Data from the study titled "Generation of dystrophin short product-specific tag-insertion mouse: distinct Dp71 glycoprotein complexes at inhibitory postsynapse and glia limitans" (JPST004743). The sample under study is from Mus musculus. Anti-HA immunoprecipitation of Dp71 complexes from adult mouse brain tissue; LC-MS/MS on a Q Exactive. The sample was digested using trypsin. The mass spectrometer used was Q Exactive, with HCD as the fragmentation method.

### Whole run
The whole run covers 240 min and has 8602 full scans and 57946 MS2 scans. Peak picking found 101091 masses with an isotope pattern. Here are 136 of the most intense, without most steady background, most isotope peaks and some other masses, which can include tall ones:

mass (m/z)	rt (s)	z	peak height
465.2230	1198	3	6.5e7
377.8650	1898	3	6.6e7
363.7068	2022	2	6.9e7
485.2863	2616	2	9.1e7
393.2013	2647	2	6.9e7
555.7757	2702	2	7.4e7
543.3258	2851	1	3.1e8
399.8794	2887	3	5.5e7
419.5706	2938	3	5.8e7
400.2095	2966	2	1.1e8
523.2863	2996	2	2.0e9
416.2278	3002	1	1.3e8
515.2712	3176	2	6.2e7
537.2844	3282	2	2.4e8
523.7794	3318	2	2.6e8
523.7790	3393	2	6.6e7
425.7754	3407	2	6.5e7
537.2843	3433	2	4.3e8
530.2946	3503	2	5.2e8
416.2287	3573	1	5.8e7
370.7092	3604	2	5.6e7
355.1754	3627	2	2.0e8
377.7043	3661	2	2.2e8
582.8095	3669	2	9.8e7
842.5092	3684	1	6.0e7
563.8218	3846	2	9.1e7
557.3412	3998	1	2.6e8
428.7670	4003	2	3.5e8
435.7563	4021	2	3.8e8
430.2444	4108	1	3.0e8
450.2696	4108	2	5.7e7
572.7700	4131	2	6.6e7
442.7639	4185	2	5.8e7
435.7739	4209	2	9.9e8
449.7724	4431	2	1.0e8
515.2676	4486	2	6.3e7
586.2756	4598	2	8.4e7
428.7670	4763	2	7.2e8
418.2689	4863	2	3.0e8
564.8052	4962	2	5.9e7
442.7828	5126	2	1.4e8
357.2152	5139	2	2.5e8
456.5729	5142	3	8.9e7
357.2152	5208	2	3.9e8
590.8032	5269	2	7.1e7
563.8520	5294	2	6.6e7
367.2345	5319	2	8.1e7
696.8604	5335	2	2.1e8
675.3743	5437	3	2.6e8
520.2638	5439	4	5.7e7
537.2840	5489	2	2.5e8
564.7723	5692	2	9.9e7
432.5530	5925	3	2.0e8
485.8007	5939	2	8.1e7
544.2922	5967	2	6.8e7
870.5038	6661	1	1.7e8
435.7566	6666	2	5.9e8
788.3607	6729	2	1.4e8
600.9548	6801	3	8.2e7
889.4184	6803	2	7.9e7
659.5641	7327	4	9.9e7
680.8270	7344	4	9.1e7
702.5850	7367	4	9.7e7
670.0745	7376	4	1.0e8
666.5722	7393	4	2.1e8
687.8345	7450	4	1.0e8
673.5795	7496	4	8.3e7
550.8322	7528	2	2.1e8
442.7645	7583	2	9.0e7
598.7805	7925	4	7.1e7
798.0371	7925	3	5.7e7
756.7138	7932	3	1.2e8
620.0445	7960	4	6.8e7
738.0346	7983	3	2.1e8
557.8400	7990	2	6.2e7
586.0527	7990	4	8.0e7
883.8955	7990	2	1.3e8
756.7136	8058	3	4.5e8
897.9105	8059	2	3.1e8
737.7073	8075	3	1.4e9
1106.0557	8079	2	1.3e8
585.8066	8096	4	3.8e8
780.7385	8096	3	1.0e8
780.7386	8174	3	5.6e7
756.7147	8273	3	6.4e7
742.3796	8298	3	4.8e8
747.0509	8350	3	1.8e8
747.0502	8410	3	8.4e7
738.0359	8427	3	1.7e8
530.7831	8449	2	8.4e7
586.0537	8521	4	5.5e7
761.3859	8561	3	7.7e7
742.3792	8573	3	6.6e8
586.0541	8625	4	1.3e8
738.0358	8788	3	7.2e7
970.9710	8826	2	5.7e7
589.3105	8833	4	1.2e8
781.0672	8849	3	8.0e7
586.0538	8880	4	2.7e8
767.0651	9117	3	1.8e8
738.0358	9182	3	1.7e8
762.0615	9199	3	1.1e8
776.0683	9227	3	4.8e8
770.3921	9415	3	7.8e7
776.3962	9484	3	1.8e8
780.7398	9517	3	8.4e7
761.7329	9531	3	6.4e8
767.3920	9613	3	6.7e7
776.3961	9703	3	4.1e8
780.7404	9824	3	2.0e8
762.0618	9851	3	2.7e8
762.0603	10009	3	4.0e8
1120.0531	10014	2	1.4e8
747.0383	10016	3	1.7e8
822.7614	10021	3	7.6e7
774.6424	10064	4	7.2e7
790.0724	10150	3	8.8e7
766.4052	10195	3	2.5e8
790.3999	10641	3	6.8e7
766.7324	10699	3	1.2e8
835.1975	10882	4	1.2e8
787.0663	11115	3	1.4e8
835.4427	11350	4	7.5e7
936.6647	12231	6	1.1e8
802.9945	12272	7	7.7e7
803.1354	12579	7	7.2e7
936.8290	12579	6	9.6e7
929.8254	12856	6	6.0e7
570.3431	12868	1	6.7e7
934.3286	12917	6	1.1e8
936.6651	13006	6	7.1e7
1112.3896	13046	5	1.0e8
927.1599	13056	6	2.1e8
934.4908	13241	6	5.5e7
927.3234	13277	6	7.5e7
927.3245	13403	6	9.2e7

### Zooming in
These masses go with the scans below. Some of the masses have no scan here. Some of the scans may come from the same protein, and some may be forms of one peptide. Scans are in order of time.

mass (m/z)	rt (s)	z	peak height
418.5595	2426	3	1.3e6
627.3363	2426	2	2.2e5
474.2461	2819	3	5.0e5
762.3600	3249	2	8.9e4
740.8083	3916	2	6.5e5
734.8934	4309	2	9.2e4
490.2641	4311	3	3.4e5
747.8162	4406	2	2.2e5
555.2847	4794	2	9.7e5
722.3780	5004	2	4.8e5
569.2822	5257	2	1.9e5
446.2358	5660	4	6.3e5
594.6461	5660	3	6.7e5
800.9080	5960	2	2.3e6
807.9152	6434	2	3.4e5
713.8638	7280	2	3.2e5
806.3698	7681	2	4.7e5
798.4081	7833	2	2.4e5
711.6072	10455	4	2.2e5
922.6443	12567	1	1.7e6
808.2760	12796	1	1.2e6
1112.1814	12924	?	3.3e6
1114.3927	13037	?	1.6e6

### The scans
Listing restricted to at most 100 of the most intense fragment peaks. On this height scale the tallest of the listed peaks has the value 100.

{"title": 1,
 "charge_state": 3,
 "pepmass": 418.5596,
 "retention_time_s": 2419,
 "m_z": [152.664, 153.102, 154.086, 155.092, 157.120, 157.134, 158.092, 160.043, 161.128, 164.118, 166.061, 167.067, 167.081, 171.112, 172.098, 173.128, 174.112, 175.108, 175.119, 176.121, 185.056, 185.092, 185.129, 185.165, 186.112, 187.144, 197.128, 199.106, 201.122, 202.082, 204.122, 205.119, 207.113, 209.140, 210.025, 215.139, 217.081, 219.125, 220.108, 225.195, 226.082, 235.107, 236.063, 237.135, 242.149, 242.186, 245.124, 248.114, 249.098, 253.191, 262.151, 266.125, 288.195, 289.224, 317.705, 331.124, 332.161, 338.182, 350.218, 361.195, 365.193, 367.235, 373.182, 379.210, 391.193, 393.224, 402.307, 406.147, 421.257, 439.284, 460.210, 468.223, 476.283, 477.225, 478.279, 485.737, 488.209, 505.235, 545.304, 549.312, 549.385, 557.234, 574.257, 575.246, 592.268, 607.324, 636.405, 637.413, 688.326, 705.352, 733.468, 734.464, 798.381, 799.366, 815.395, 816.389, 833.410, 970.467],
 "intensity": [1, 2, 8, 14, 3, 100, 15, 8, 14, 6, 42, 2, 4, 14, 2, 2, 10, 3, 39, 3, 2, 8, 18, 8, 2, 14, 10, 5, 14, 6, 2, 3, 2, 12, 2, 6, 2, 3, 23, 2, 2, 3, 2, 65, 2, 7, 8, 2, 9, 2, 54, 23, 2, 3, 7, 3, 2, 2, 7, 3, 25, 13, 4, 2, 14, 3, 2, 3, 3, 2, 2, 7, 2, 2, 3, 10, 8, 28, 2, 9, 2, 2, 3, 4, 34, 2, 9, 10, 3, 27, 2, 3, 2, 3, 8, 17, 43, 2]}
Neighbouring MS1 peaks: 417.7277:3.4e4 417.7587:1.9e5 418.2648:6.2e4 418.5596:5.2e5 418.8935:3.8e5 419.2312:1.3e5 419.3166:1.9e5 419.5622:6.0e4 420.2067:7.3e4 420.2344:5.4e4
Top hit: ALVHQLSNESR
Est. probability: 99%
Other candidates: none close
Peak annotations: 175.119 (y1) | 262.151 (y2) | 391.193 (y3) | 505.235 (y4) | 592.268 (y5) | 705.352 (y6) | 833.410 (y7) | 970.467 (y8) | 485.737 (y8^2) | 185.129 (b2) | 421.257 (b4) | 549.312 (b5) | 158.092 (y1-NH3) | 245.124 (y2-NH3) | 373.182 (y3-H2O) | 488.209 (y4-NH3) | 574.257 (y5-H2O) | 575.246 (y5-NH3) | 688.326 (y6-NH3) | 815.395 (y7-H2O) | 816.389 (y7-NH3) | 477.225 (y8-NH3^2) | 157.134 (a2) | 173.128 (internal LS-CO) | 201.122 (internal LS) | 202.082 (internal SN) | 209.140 (internal VH-CO) | 217.081 (internal ES) | 237.135 (internal VH) | 242.149 (internal QL) | 266.125 (internal HQ) | 331.124 (internal SNE) | 350.218 (internal LVH) | 365.193 (internal VHQ) | 379.210 (internal HQL) | 478.279 (internal LVHQ) | 176.121 (y1 13C)

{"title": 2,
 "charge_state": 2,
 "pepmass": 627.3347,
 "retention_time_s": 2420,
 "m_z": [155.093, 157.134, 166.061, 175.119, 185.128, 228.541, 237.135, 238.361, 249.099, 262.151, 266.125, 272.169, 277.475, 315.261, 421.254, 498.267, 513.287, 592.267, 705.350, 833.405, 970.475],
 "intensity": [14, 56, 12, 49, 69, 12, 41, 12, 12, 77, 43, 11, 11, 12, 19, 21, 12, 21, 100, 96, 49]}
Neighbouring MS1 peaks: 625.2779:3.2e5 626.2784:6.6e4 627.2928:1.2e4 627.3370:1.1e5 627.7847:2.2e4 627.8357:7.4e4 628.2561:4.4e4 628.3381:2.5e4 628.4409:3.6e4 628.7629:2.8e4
The same neutral mass as scan 1, in a different charge state and at about the same time. Recurring here: scan 1's b2, b4, y1, y2, y5, y6, y7 and y8.
Top hit: ALVHQLSNESR
Est. probability: 99%
Other candidates: none close
Peak annotations: 175.119 (y1) | 262.151 (y2) | 592.267 (y5) | 705.350 (y6) | 833.405 (y7) | 970.475 (y8) | 185.128 (b2) | 421.254 (b4) | 157.134 (a2) | 237.135 (internal VH) | 266.125 (internal HQ)

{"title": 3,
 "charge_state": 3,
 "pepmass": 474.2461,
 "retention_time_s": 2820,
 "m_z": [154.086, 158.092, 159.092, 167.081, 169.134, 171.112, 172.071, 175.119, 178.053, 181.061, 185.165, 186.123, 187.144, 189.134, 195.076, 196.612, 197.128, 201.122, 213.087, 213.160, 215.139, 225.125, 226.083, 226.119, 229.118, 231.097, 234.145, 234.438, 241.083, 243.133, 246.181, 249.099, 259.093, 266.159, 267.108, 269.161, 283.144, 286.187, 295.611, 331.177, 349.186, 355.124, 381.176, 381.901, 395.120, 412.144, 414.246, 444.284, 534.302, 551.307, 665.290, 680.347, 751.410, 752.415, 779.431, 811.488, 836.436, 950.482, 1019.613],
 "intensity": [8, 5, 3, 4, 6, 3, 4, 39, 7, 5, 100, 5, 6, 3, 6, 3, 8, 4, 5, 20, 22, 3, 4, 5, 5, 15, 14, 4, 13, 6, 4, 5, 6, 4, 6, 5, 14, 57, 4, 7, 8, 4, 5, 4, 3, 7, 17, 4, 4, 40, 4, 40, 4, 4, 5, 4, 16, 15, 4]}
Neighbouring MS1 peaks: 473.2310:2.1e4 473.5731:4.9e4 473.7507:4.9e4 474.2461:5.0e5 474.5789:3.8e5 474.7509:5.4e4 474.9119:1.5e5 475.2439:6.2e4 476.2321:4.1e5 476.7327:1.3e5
Top hit: VLEENGVEHQPR[Methyl]
Est. probability: 90%
Other candidates: none close
Peak annotations: 189.134 (y1) | 286.187 (y2) | 414.246 (y3) | 551.307 (y4) | 680.347 (y5) | 836.436 (y7) | 950.482 (y8) | 213.160 (b2) | 269.161 (y2-NH3) | 185.165 (a2) | 172.071 (internal NG) | 201.122 (internal VE-CO) | 215.139 (internal LE-CO) | 225.125 (internal LE-H2O) | 226.119 (internal QP) | 229.118 (internal VE) | 231.097 (internal EE-CO) | 241.083 (internal EE-H2O) | 243.133 (internal LE) | 249.099 (internal EH-H2O) | 259.093 (internal EE) | 267.108 (internal EH)

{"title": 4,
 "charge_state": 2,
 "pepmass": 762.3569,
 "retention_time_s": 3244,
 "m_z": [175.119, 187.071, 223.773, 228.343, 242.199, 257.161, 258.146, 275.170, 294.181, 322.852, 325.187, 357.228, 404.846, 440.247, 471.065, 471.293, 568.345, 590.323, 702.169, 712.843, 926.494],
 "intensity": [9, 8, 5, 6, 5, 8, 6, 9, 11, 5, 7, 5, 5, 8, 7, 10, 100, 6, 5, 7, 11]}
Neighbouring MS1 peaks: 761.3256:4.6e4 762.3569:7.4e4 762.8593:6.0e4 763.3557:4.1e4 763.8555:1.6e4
Top hit: GEM[Oxidation]TYTQEPPVQK
Est. probability: 90%
Other candidates: none close
Peak annotations: 275.170 (y2) | 471.293 (y4) | 568.345 (y5) | 926.494 (y8) | 187.071 (b2) | 257.161 (y2-H2O) | 258.146 (y2-NH3) | 294.181 (internal PPV) | 325.187 (internal PVQ)

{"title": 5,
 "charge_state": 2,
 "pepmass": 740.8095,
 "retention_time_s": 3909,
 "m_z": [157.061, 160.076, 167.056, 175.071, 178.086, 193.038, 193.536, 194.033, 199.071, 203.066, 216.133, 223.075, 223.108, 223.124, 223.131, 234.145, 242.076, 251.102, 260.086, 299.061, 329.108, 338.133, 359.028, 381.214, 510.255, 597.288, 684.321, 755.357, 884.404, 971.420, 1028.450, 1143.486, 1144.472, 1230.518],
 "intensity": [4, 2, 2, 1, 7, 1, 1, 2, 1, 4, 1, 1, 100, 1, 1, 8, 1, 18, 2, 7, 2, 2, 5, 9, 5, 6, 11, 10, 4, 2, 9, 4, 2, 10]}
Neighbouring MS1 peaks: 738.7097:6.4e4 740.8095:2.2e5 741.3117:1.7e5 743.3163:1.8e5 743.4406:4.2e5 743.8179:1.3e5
Top hit: SYSDGSEASSEFSK
Est. probability: 99%
Other candidates: none close
Peak annotations: 234.145 (y2) | 381.214 (y3) | 510.255 (y4) | 597.288 (y5) | 684.321 (y6) | 755.357 (y7) | 884.404 (y8) | 971.420 (y9) | 1028.450 (y10) | 1143.486 (y11) | 1230.518 (y12) | 251.102 (b2) | 338.133 (b3) | 216.133 (y2-H2O) | 223.108 (a2) | 157.061 (internal SS-H2O) | 175.071 (internal SS) | 203.066 (internal SD) | 242.076 (internal SDG-H2O) | 260.086 (internal SDG)

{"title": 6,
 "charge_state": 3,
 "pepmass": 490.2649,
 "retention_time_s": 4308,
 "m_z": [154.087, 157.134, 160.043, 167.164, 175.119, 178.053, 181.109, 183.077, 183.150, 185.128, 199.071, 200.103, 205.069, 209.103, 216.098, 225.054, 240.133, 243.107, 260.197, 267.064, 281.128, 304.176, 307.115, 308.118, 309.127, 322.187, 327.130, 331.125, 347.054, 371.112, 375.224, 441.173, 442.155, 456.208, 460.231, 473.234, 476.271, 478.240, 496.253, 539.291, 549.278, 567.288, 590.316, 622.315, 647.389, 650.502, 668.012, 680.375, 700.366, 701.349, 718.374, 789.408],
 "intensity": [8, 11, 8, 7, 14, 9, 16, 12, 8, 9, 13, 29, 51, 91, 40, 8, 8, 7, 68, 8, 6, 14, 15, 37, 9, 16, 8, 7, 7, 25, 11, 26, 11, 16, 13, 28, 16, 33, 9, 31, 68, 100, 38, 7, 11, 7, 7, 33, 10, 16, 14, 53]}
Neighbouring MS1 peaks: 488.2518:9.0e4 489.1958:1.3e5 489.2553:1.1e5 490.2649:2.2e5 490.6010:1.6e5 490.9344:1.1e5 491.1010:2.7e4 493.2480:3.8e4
Top hit: HALSSALAQNTDLK
Est. probability: 99%
Other candidates: none close
Peak annotations: 260.197 (y2) | 375.224 (y3) | 476.271 (y4) | 590.316 (y5) | 718.374 (y6) | 789.408 (y7) | 209.103 (b2) | 322.187 (b3) | 496.253 (b5) | 567.288 (b6) | 680.375 (b7) | 700.366 (y6-H2O) | 701.349 (y6-NH3) | 304.176 (b3-H2O) | 478.240 (b5-H2O) | 549.278 (b6-H2O) | 181.109 (a2) | 539.291 (a6) | 157.134 (internal AL-CO) | 185.128 (internal AL) | 200.103 (internal AQ) | 216.098 (internal NT) | 243.107 (internal QN) | 331.125 (internal NTD)

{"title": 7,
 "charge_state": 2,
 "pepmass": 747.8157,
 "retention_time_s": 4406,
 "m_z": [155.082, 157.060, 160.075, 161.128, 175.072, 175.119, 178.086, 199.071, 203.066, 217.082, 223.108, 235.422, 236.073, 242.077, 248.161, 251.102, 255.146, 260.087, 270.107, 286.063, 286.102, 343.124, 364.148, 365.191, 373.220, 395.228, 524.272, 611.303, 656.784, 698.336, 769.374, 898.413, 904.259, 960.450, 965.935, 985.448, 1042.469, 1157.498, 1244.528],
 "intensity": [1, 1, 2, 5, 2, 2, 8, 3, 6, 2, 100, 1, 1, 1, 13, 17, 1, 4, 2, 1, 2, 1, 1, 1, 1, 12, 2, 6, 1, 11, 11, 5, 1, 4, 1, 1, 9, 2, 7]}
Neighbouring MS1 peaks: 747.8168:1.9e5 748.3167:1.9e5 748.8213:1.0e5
Top hit: no reliable match

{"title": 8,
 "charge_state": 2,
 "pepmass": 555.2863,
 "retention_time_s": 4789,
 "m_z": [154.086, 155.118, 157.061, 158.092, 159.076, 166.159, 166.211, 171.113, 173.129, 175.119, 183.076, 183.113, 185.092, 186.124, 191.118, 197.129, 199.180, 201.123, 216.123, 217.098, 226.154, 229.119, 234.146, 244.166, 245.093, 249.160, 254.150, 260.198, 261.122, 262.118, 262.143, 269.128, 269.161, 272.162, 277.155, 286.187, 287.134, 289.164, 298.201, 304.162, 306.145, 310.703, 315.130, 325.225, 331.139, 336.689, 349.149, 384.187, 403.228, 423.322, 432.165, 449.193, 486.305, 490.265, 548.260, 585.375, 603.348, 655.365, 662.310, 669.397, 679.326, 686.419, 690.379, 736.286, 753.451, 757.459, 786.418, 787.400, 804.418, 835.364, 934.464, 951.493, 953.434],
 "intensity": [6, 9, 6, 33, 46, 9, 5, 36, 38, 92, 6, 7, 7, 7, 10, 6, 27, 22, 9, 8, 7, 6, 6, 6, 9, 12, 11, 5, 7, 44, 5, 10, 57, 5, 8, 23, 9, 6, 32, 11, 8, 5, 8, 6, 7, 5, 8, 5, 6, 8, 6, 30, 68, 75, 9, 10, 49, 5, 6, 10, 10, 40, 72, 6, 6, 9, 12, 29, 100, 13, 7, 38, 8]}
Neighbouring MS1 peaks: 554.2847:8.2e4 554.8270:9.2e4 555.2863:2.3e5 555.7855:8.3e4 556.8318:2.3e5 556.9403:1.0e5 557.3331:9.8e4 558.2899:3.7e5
Top hit: SAFNSISVER
Est. probability: 99%
Other candidates: none close
Peak annotations: 175.119 (y1) | 304.162 (y2) | 403.228 (y3) | 490.265 (y4) | 603.348 (y5) | 690.379 (y6) | 804.418 (y7) | 951.493 (y8) | 159.076 (b2) | 306.145 (b3) | 158.092 (y1-NH3) | 287.134 (y2-NH3) | 336.689 (y6-H2O^2) | 786.418 (y7-H2O) | 787.400 (y7-NH3) | 934.464 (y8-NH3) | 173.129 (internal SI-CO) | 183.113 (internal SI-H2O) | 201.123 (internal SI) | 229.119 (internal VE) | 262.118 (internal FN) | 331.139 (internal FNS-H2O) | 349.149 (internal FNS)

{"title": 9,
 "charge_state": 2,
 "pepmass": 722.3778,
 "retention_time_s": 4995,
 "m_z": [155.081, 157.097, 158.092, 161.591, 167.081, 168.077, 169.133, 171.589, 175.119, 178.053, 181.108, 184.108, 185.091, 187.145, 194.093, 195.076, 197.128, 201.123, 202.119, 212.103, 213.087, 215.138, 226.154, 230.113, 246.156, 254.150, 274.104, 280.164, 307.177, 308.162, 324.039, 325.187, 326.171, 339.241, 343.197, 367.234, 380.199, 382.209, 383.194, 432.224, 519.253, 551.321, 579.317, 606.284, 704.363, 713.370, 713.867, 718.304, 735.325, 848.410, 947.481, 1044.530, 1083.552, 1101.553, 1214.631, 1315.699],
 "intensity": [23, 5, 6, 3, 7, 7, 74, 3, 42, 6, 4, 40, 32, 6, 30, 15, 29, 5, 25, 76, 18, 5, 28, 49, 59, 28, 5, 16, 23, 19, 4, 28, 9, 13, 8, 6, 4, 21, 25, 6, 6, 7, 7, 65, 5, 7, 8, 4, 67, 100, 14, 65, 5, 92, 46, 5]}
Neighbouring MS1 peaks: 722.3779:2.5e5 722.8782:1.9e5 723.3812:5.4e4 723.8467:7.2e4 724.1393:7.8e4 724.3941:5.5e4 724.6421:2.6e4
Top hit: QTLGPVLESSGEAR
Est. probability: 99%
Other candidates: none close
Peak annotations: 175.119 (y1) | 246.156 (y2) | 432.224 (y4) | 519.253 (y5) | 606.284 (y6) | 735.325 (y7) | 848.410 (y8) | 947.481 (y9) | 1044.530 (y10) | 1101.553 (y11) | 1214.631 (y12) | 1315.699 (y13) | 230.113 (b2) | 343.197 (b3) | 158.092 (y1-NH3) | 718.304 (y7-NH3) | 1083.552 (y11-H2O) | 212.103 (b2-H2O) | 213.087 (b2-NH3) | 325.187 (b3-H2O) | 326.171 (b3-NH3) | 382.209 (b4-H2O) | 383.194 (b4-NH3) | 579.317 (b6-NH3) | 202.119 (a2) | 713.370 (precursor-H2O^2) | 713.867 (precursor-NH3^2) | 155.081 (internal GP) | 169.133 (internal PV-CO) | 187.145 (internal TL-CO) | 197.128 (internal PV) | 215.138 (internal TL) | 254.150 (internal GPV) | 274.104 (internal SGE) | 367.234 (internal LGPV)

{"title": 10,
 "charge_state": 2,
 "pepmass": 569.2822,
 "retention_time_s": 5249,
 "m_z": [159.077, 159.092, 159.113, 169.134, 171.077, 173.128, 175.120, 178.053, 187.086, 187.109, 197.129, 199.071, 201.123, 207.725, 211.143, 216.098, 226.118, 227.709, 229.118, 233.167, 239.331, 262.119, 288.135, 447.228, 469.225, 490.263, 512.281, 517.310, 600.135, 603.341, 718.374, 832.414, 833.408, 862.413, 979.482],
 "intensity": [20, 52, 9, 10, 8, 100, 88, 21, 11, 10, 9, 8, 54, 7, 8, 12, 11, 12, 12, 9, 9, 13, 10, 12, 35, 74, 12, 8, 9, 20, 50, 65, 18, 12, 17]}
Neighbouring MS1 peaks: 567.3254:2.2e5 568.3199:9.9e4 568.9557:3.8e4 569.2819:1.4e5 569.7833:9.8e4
Against scan 8, this peptide measures about 27.99 Da heavier. Shared peaks include scan 8's b2, y1, y4 and y5. Shifted by that mass: scan 8's y6 to 718.374, y7 to 832.414, y8 to 979.482.
Top hit: SAFNS[Formyl]ISVER
Est. probability: 90%
Other candidates: none close
Peak annotations: 175.120 (y1) | 490.263 (y4) | 603.341 (y5) | 718.374 (y6) | 832.414 (y7) | 979.482 (y8) | 159.077 (b2) | 288.135 (b3-H2O) | 159.113 (internal SV-CO) | 173.128 (internal IS-CO) | 187.109 (internal SV) | 201.123 (internal IS) | 229.118 (internal S[Formyl]I) | 262.119 (internal FN)

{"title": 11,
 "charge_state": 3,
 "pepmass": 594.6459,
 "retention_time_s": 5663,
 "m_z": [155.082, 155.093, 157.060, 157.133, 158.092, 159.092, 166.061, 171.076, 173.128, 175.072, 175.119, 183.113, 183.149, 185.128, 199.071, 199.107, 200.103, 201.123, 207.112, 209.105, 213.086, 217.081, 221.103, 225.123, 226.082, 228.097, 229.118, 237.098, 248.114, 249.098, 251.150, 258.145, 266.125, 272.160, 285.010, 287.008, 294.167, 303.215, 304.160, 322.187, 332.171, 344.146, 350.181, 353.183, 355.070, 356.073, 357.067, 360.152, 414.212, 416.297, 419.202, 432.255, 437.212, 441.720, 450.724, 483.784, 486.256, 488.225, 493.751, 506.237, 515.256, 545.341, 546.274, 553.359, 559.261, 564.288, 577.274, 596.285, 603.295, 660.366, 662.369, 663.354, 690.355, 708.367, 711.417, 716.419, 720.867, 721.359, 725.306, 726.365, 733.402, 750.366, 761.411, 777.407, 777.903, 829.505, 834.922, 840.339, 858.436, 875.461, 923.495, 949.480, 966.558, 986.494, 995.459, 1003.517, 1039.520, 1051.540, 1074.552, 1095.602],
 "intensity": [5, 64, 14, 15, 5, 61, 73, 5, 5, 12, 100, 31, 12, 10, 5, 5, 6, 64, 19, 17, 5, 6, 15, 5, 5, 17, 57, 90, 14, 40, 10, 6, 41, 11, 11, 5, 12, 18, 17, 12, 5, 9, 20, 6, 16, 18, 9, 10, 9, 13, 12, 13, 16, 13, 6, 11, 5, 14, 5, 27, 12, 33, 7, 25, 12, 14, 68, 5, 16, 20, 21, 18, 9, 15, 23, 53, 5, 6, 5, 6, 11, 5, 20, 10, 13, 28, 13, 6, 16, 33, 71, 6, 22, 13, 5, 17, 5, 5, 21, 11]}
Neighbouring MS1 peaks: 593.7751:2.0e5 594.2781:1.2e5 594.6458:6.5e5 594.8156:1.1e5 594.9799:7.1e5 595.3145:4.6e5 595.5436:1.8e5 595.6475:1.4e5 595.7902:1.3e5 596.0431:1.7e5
Top hit: [Formyl]-HALSSALAQNTDLKER
Est. probability: 90%
Other candidates: none close
Peak annotations: 175.119 (y1) | 304.160 (y2) | 432.255 (y3) | 545.341 (y4) | 660.366 (y5) | 761.411 (y6) | 875.461 (y7) | 1003.517 (y8) | 1074.552 (y9) | 166.061 (b1) | 237.098 (b2) | 350.181 (b3) | 437.212 (b4) | 708.367 (b7) | 158.092 (y1-NH3) | 858.436 (y7-NH3) | 986.494 (y8-NH3) | 493.751 (y8-NH3^2) | 332.171 (b3-H2O) | 419.202 (b4-H2O) | 506.237 (b5-H2O) | 577.274 (b6-H2O) | 690.355 (b7-H2O) | 209.105 (a2) | 322.187 (a3) | 272.160 (internal ALS) | 486.256 (internal DLKE)

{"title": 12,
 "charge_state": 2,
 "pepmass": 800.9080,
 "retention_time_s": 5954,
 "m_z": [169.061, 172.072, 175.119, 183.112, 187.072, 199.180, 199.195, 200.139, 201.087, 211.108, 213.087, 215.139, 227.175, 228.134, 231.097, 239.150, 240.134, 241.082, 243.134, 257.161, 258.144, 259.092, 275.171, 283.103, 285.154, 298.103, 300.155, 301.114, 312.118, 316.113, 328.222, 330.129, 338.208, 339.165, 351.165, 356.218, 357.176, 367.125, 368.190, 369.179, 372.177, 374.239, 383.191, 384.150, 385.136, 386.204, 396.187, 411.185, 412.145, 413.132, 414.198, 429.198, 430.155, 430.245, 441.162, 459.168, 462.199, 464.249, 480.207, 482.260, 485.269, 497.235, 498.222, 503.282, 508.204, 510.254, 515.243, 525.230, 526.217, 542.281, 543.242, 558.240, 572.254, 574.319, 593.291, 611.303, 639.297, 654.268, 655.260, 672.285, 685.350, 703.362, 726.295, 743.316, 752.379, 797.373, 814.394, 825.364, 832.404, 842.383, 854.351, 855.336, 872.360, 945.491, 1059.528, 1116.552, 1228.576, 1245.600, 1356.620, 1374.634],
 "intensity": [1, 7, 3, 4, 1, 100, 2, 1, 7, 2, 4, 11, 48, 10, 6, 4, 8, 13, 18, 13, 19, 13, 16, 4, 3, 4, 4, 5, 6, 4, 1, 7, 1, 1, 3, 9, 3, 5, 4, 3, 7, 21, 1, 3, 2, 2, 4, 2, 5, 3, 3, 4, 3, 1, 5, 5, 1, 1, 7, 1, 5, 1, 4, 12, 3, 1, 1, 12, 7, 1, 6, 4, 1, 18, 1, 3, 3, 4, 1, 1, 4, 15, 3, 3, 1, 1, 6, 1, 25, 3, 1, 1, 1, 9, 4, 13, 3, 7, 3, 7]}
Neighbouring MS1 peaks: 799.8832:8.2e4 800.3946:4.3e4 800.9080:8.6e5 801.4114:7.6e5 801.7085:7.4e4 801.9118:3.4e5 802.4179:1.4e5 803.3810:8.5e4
Top hit: LLEEGNIEEAEVQK
Est. probability: 99%
Other candidates: none close
Peak annotations: 275.171 (y2) | 374.239 (y3) | 503.282 (y4) | 574.319 (y5) | 703.362 (y6) | 832.404 (y7) | 945.491 (y8) | 1059.528 (y9) | 1116.552 (y10) | 1245.600 (y11) | 1374.634 (y12) | 227.175 (b2) | 356.218 (b3) | 542.281 (b5) | 257.161 (y2-H2O) | 258.144 (y2-NH3) | 485.269 (y4-H2O) | 685.350 (y6-H2O) | 814.394 (y7-H2O) | 1228.576 (y11-NH3) | 1356.620 (y12-H2O) | 338.208 (b3-H2O) | 639.297 (b6-NH3) | 752.379 (b7-NH3) | 199.180 (a2) | 328.222 (a3) | 169.061 (internal EG-H2O) | 172.072 (internal GN) | 187.072 (internal EG) | 200.139 (internal NI-CO) | 201.087 (internal EA) | 215.139 (internal LE-CO) | 228.134 (internal NI) | 231.097 (internal EE-CO) | 241.082 (internal EE-H2O) | 243.134 (internal LE) | 259.092 (internal EE) | 283.103 (internal EGN-H2O) | 285.154 (internal GNI) | 298.103 (internal EEG-H2O) | 300.155 (internal AEV) | 301.114 (internal EGN) | 312.118 (internal EEA-H2O) | 316.113 (internal EEG) | 330.129 (internal EEA) | 339.165 (internal NIE-H2O) | 357.176 (internal NIE) | 372.177 (internal LEE) | 414.198 (internal EGNI) | 429.198 (internal LEEG) | 430.155 (internal EEGN) | 459.168 (internal EEAE)

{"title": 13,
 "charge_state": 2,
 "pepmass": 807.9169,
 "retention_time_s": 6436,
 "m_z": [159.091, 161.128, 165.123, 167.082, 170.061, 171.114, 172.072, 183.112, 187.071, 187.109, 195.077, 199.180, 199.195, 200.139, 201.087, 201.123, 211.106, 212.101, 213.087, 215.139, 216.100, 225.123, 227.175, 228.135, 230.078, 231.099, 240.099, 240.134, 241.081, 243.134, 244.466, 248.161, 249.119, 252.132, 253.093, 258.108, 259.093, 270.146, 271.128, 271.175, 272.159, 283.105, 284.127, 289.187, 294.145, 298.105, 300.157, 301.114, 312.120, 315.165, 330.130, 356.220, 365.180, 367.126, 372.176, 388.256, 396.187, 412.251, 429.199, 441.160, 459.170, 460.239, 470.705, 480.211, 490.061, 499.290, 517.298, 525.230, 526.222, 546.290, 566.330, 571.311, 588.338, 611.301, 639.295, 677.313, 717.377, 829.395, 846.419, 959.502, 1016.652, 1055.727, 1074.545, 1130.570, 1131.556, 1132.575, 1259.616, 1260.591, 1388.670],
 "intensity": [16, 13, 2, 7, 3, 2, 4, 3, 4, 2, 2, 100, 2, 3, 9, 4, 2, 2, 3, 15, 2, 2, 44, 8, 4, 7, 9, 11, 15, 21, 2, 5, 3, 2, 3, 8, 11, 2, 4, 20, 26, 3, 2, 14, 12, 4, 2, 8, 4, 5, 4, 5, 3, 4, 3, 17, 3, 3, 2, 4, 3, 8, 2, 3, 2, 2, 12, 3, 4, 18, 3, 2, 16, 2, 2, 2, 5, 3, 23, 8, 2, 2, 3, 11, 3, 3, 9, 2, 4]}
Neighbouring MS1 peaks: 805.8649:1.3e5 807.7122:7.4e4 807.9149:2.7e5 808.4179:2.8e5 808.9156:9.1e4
Top hit: no reliable match

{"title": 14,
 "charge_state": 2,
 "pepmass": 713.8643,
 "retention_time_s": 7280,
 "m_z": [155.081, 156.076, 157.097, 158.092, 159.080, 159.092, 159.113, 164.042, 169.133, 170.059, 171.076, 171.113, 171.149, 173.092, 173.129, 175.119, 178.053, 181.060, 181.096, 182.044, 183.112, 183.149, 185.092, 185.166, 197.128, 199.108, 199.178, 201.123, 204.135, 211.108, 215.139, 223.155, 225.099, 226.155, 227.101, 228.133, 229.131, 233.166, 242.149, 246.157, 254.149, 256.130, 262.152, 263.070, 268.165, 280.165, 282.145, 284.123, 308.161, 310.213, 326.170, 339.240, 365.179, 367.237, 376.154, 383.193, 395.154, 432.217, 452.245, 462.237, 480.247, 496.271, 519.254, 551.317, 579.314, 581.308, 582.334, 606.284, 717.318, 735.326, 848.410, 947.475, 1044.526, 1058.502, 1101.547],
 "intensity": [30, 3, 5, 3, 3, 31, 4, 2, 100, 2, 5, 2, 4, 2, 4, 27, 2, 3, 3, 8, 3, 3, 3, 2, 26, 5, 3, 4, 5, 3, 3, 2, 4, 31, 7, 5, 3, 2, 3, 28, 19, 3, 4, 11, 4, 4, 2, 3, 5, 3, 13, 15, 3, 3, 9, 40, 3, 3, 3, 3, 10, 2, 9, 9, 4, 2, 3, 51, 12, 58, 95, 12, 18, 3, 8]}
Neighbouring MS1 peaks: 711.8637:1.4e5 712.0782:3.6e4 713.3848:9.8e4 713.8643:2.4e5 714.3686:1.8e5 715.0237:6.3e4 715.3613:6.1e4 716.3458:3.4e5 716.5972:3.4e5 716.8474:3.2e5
Compared with scan 9, the neutral mass is about 17.03 Da lighter. Shared peaks include scan 9's y4, y5, y6, y7, y8, y9, y10 and y11. Shifted by that mass: scan 9's b3 to 326.170.
Top hit: [Gln->pyro-Glu]-QTLGPVLESSGEAR
Est. probability: 99%
Other candidates: none close
Peak annotations: 175.119 (y1) | 246.157 (y2) | 432.217 (y4) | 519.254 (y5) | 606.284 (y6) | 735.326 (y7) | 848.410 (y8) | 947.475 (y9) | 1044.526 (y10) | 1101.547 (y11) | 326.170 (b3) | 383.193 (b4) | 480.247 (b5) | 579.314 (b6) | 158.092 (y1-NH3) | 229.131 (y2-NH3) | 717.318 (y7-H2O) | 308.161 (b3-H2O) | 365.179 (b4-H2O) | 462.237 (b5-H2O) | 185.092 (a2) | 551.317 (a6) | 155.081 (internal GP) | 169.133 (internal PV-CO) | 171.113 (internal LG) | 197.128 (internal PV) | 215.139 (internal TL) | 254.149 (internal GPV) | 268.165 (internal LGP) | 310.213 (internal PVL)

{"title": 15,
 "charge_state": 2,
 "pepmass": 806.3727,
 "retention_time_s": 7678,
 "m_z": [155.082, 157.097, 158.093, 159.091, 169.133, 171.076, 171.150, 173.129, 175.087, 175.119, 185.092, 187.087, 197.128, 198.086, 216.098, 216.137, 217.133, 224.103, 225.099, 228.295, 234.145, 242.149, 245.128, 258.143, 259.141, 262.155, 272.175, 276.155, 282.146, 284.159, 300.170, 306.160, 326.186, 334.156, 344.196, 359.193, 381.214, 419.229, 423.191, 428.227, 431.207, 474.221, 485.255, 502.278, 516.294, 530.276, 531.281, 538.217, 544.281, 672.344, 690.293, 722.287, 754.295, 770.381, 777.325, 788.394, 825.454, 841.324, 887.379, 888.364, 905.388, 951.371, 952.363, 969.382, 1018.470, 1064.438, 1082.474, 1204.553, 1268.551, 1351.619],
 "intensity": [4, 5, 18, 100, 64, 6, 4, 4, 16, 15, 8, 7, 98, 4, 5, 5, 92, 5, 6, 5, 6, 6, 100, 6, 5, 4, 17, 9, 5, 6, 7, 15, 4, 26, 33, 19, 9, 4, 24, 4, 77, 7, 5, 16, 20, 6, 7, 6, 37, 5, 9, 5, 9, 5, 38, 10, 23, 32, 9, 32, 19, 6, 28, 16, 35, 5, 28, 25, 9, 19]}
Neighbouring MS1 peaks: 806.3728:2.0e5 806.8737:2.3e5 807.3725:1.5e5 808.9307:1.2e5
Top hit: VPFWLQSSEDM[Oxidation]EK
Est. probability: 99%
Other candidates: none close
Peak annotations: 276.155 (y2) | 423.191 (y3) | 538.217 (y4) | 754.295 (y6) | 841.324 (y7) | 969.382 (y8) | 1082.474 (y9) | 1268.551 (y10) | 197.128 (b2) | 344.196 (b3) | 530.276 (b4) | 258.143 (y2-H2O) | 359.193 (y3-CH4SO) | 474.221 (y4-CH4SO) | 690.293 (y6-CH4SO) | 777.325 (y7-CH4SO) | 905.388 (y8-CH4SO) | 951.371 (y8-H2O) | 952.363 (y8-NH3) | 1018.470 (y9-CH4SO) | 1204.553 (y10-CH4SO) | 1351.619 (y11-CH4SO) | 326.186 (b3-H2O) | 169.133 (a2) | 502.278 (a4) | 428.227 (internal WLQ) | 431.207 (internal PFW) | 159.091 (Imm-W)

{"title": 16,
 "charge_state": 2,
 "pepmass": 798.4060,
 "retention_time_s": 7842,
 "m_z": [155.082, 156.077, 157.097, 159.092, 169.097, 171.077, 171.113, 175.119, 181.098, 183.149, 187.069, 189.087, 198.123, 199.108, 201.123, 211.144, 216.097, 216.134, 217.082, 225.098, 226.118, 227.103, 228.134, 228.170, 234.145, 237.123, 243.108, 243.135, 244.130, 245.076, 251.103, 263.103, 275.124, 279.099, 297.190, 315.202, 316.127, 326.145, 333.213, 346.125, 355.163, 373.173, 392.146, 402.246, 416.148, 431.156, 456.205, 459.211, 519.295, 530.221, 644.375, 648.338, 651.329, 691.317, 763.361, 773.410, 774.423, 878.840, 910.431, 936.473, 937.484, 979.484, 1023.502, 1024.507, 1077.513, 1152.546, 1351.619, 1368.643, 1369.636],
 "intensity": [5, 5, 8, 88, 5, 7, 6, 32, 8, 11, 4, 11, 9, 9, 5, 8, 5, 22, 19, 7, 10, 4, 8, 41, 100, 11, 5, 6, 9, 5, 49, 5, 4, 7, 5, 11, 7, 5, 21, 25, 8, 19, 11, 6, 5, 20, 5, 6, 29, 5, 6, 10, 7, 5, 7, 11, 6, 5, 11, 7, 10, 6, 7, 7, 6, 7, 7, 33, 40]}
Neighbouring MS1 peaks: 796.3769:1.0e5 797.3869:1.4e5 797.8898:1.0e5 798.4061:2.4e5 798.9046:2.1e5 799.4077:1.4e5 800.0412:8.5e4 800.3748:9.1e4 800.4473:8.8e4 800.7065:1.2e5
Top hit: VKSEELFDEWVSK
Est. probability: 99%
Other candidates: none close
Peak annotations: 234.145 (y2) | 333.213 (y3) | 519.295 (y4) | 648.338 (y5) | 763.361 (y6) | 910.431 (y7) | 1023.502 (y8) | 1152.546 (y9) | 1368.643 (y11) | 228.170 (b2) | 315.202 (b3) | 1077.513 (b9) | 216.134 (y2-H2O) | 373.173 (y6-H2O^2) | 1351.619 (y11-NH3) | 211.144 (b2-NH3) | 297.190 (b3-H2O) | 189.087 (internal SE-CO) | 217.082 (internal SE) | 243.135 (internal EL) | 245.076 (internal DE) | 263.103 (internal FD) | 316.127 (internal EW) | 346.125 (internal SEE) | 392.146 (internal FDE) | 431.156 (internal DEW) | 459.211 (internal SEEL) | 530.221 (internal DEWV) | 159.092 (Imm-W) | 1024.507 (y8 13C) | 1369.636 (y11 13C)

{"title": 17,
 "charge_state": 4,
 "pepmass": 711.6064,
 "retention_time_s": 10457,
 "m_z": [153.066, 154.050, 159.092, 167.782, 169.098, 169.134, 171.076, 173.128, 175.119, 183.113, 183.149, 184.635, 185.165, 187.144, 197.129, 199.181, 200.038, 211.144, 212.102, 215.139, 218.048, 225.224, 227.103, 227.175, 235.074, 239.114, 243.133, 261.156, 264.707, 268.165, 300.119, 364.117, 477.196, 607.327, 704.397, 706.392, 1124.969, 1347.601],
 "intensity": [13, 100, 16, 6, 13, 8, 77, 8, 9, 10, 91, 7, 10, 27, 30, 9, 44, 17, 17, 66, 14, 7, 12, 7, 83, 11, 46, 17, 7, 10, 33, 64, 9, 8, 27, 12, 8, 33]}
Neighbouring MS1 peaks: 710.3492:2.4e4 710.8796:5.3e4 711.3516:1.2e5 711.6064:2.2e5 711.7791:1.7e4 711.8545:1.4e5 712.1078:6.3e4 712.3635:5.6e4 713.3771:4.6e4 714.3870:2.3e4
Top hit: SM[Oxidation]EIVPIGTTHVTLPAFGDHFEWNK with an M+1 precursor
Est. probability: 60%
Other candidates: another sequence or form - 40%
Peak annotations: 261.156 (y2) | 1347.601 (y11) | 235.074 (b2) | 364.117 (b3) | 477.196 (b4) | 171.076 (b2-CH4SO) | 300.119 (b3-CH4SO) | 268.165 (internal PIG) | 159.092 (Imm-W)

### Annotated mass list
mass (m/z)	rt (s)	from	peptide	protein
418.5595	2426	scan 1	ALVHQLSNESR	Osbpl3
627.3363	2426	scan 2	ALVHQLSNESR	Osbpl3
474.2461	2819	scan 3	VLEENGVEHQPR[Methyl]	Osbpl3
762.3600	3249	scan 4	GEM[Oxidation]TYTQEPPVQK	Osbpl3
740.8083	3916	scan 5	SYSDGSEASSEFSK	Osbpl3
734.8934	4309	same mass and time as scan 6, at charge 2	HALSSALAQNTDLK	Osbpl3
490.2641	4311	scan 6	HALSSALAQNTDLK	Osbpl3
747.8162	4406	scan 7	unknown	-
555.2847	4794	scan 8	SAFNSISVER	Osbpl3
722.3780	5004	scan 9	QTLGPVLESSGEAR	Osbpl3
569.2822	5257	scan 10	SAFNS[Formyl]ISVER	Osbpl3
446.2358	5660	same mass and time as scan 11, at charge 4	[Formyl]-HALSSALAQNTDLKER	Osbpl3
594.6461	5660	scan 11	[Formyl]-HALSSALAQNTDLKER	Osbpl3
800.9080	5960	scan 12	LLEEGNIEEAEVQK	Osbpl3
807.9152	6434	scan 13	unknown	-
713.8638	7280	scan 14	[Gln->pyro-Glu]-QTLGPVLESSGEAR	Osbpl3
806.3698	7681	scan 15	VPFWLQSSEDM[Oxidation]EK	Osbpl3
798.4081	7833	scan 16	VKSEELFDEWVSK	Osbpl3
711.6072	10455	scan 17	SM[Oxidation]EIVPIGTTHVTLPAFGDHFEWNK with an M+1 precursor (uncertain)	Osbpl3, if the peptide is right
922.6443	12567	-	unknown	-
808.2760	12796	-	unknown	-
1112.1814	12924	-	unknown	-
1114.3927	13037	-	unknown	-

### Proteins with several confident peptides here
- Scans 1, 2, 3, 4, 5, 6, 8, 9, 10, 11, 12, 14, 15 and 16: 11 peptides of Oxysterol-binding protein-related protein 3 (Osbpl3, Q9DBS9). These scans cover residues 42-54, 127-139, 208-220, 286-299, 317-326, 350-365, 399-409, 464-477, 784-797 and 810-821 of its 855 residues. Scan 17 may belong here too.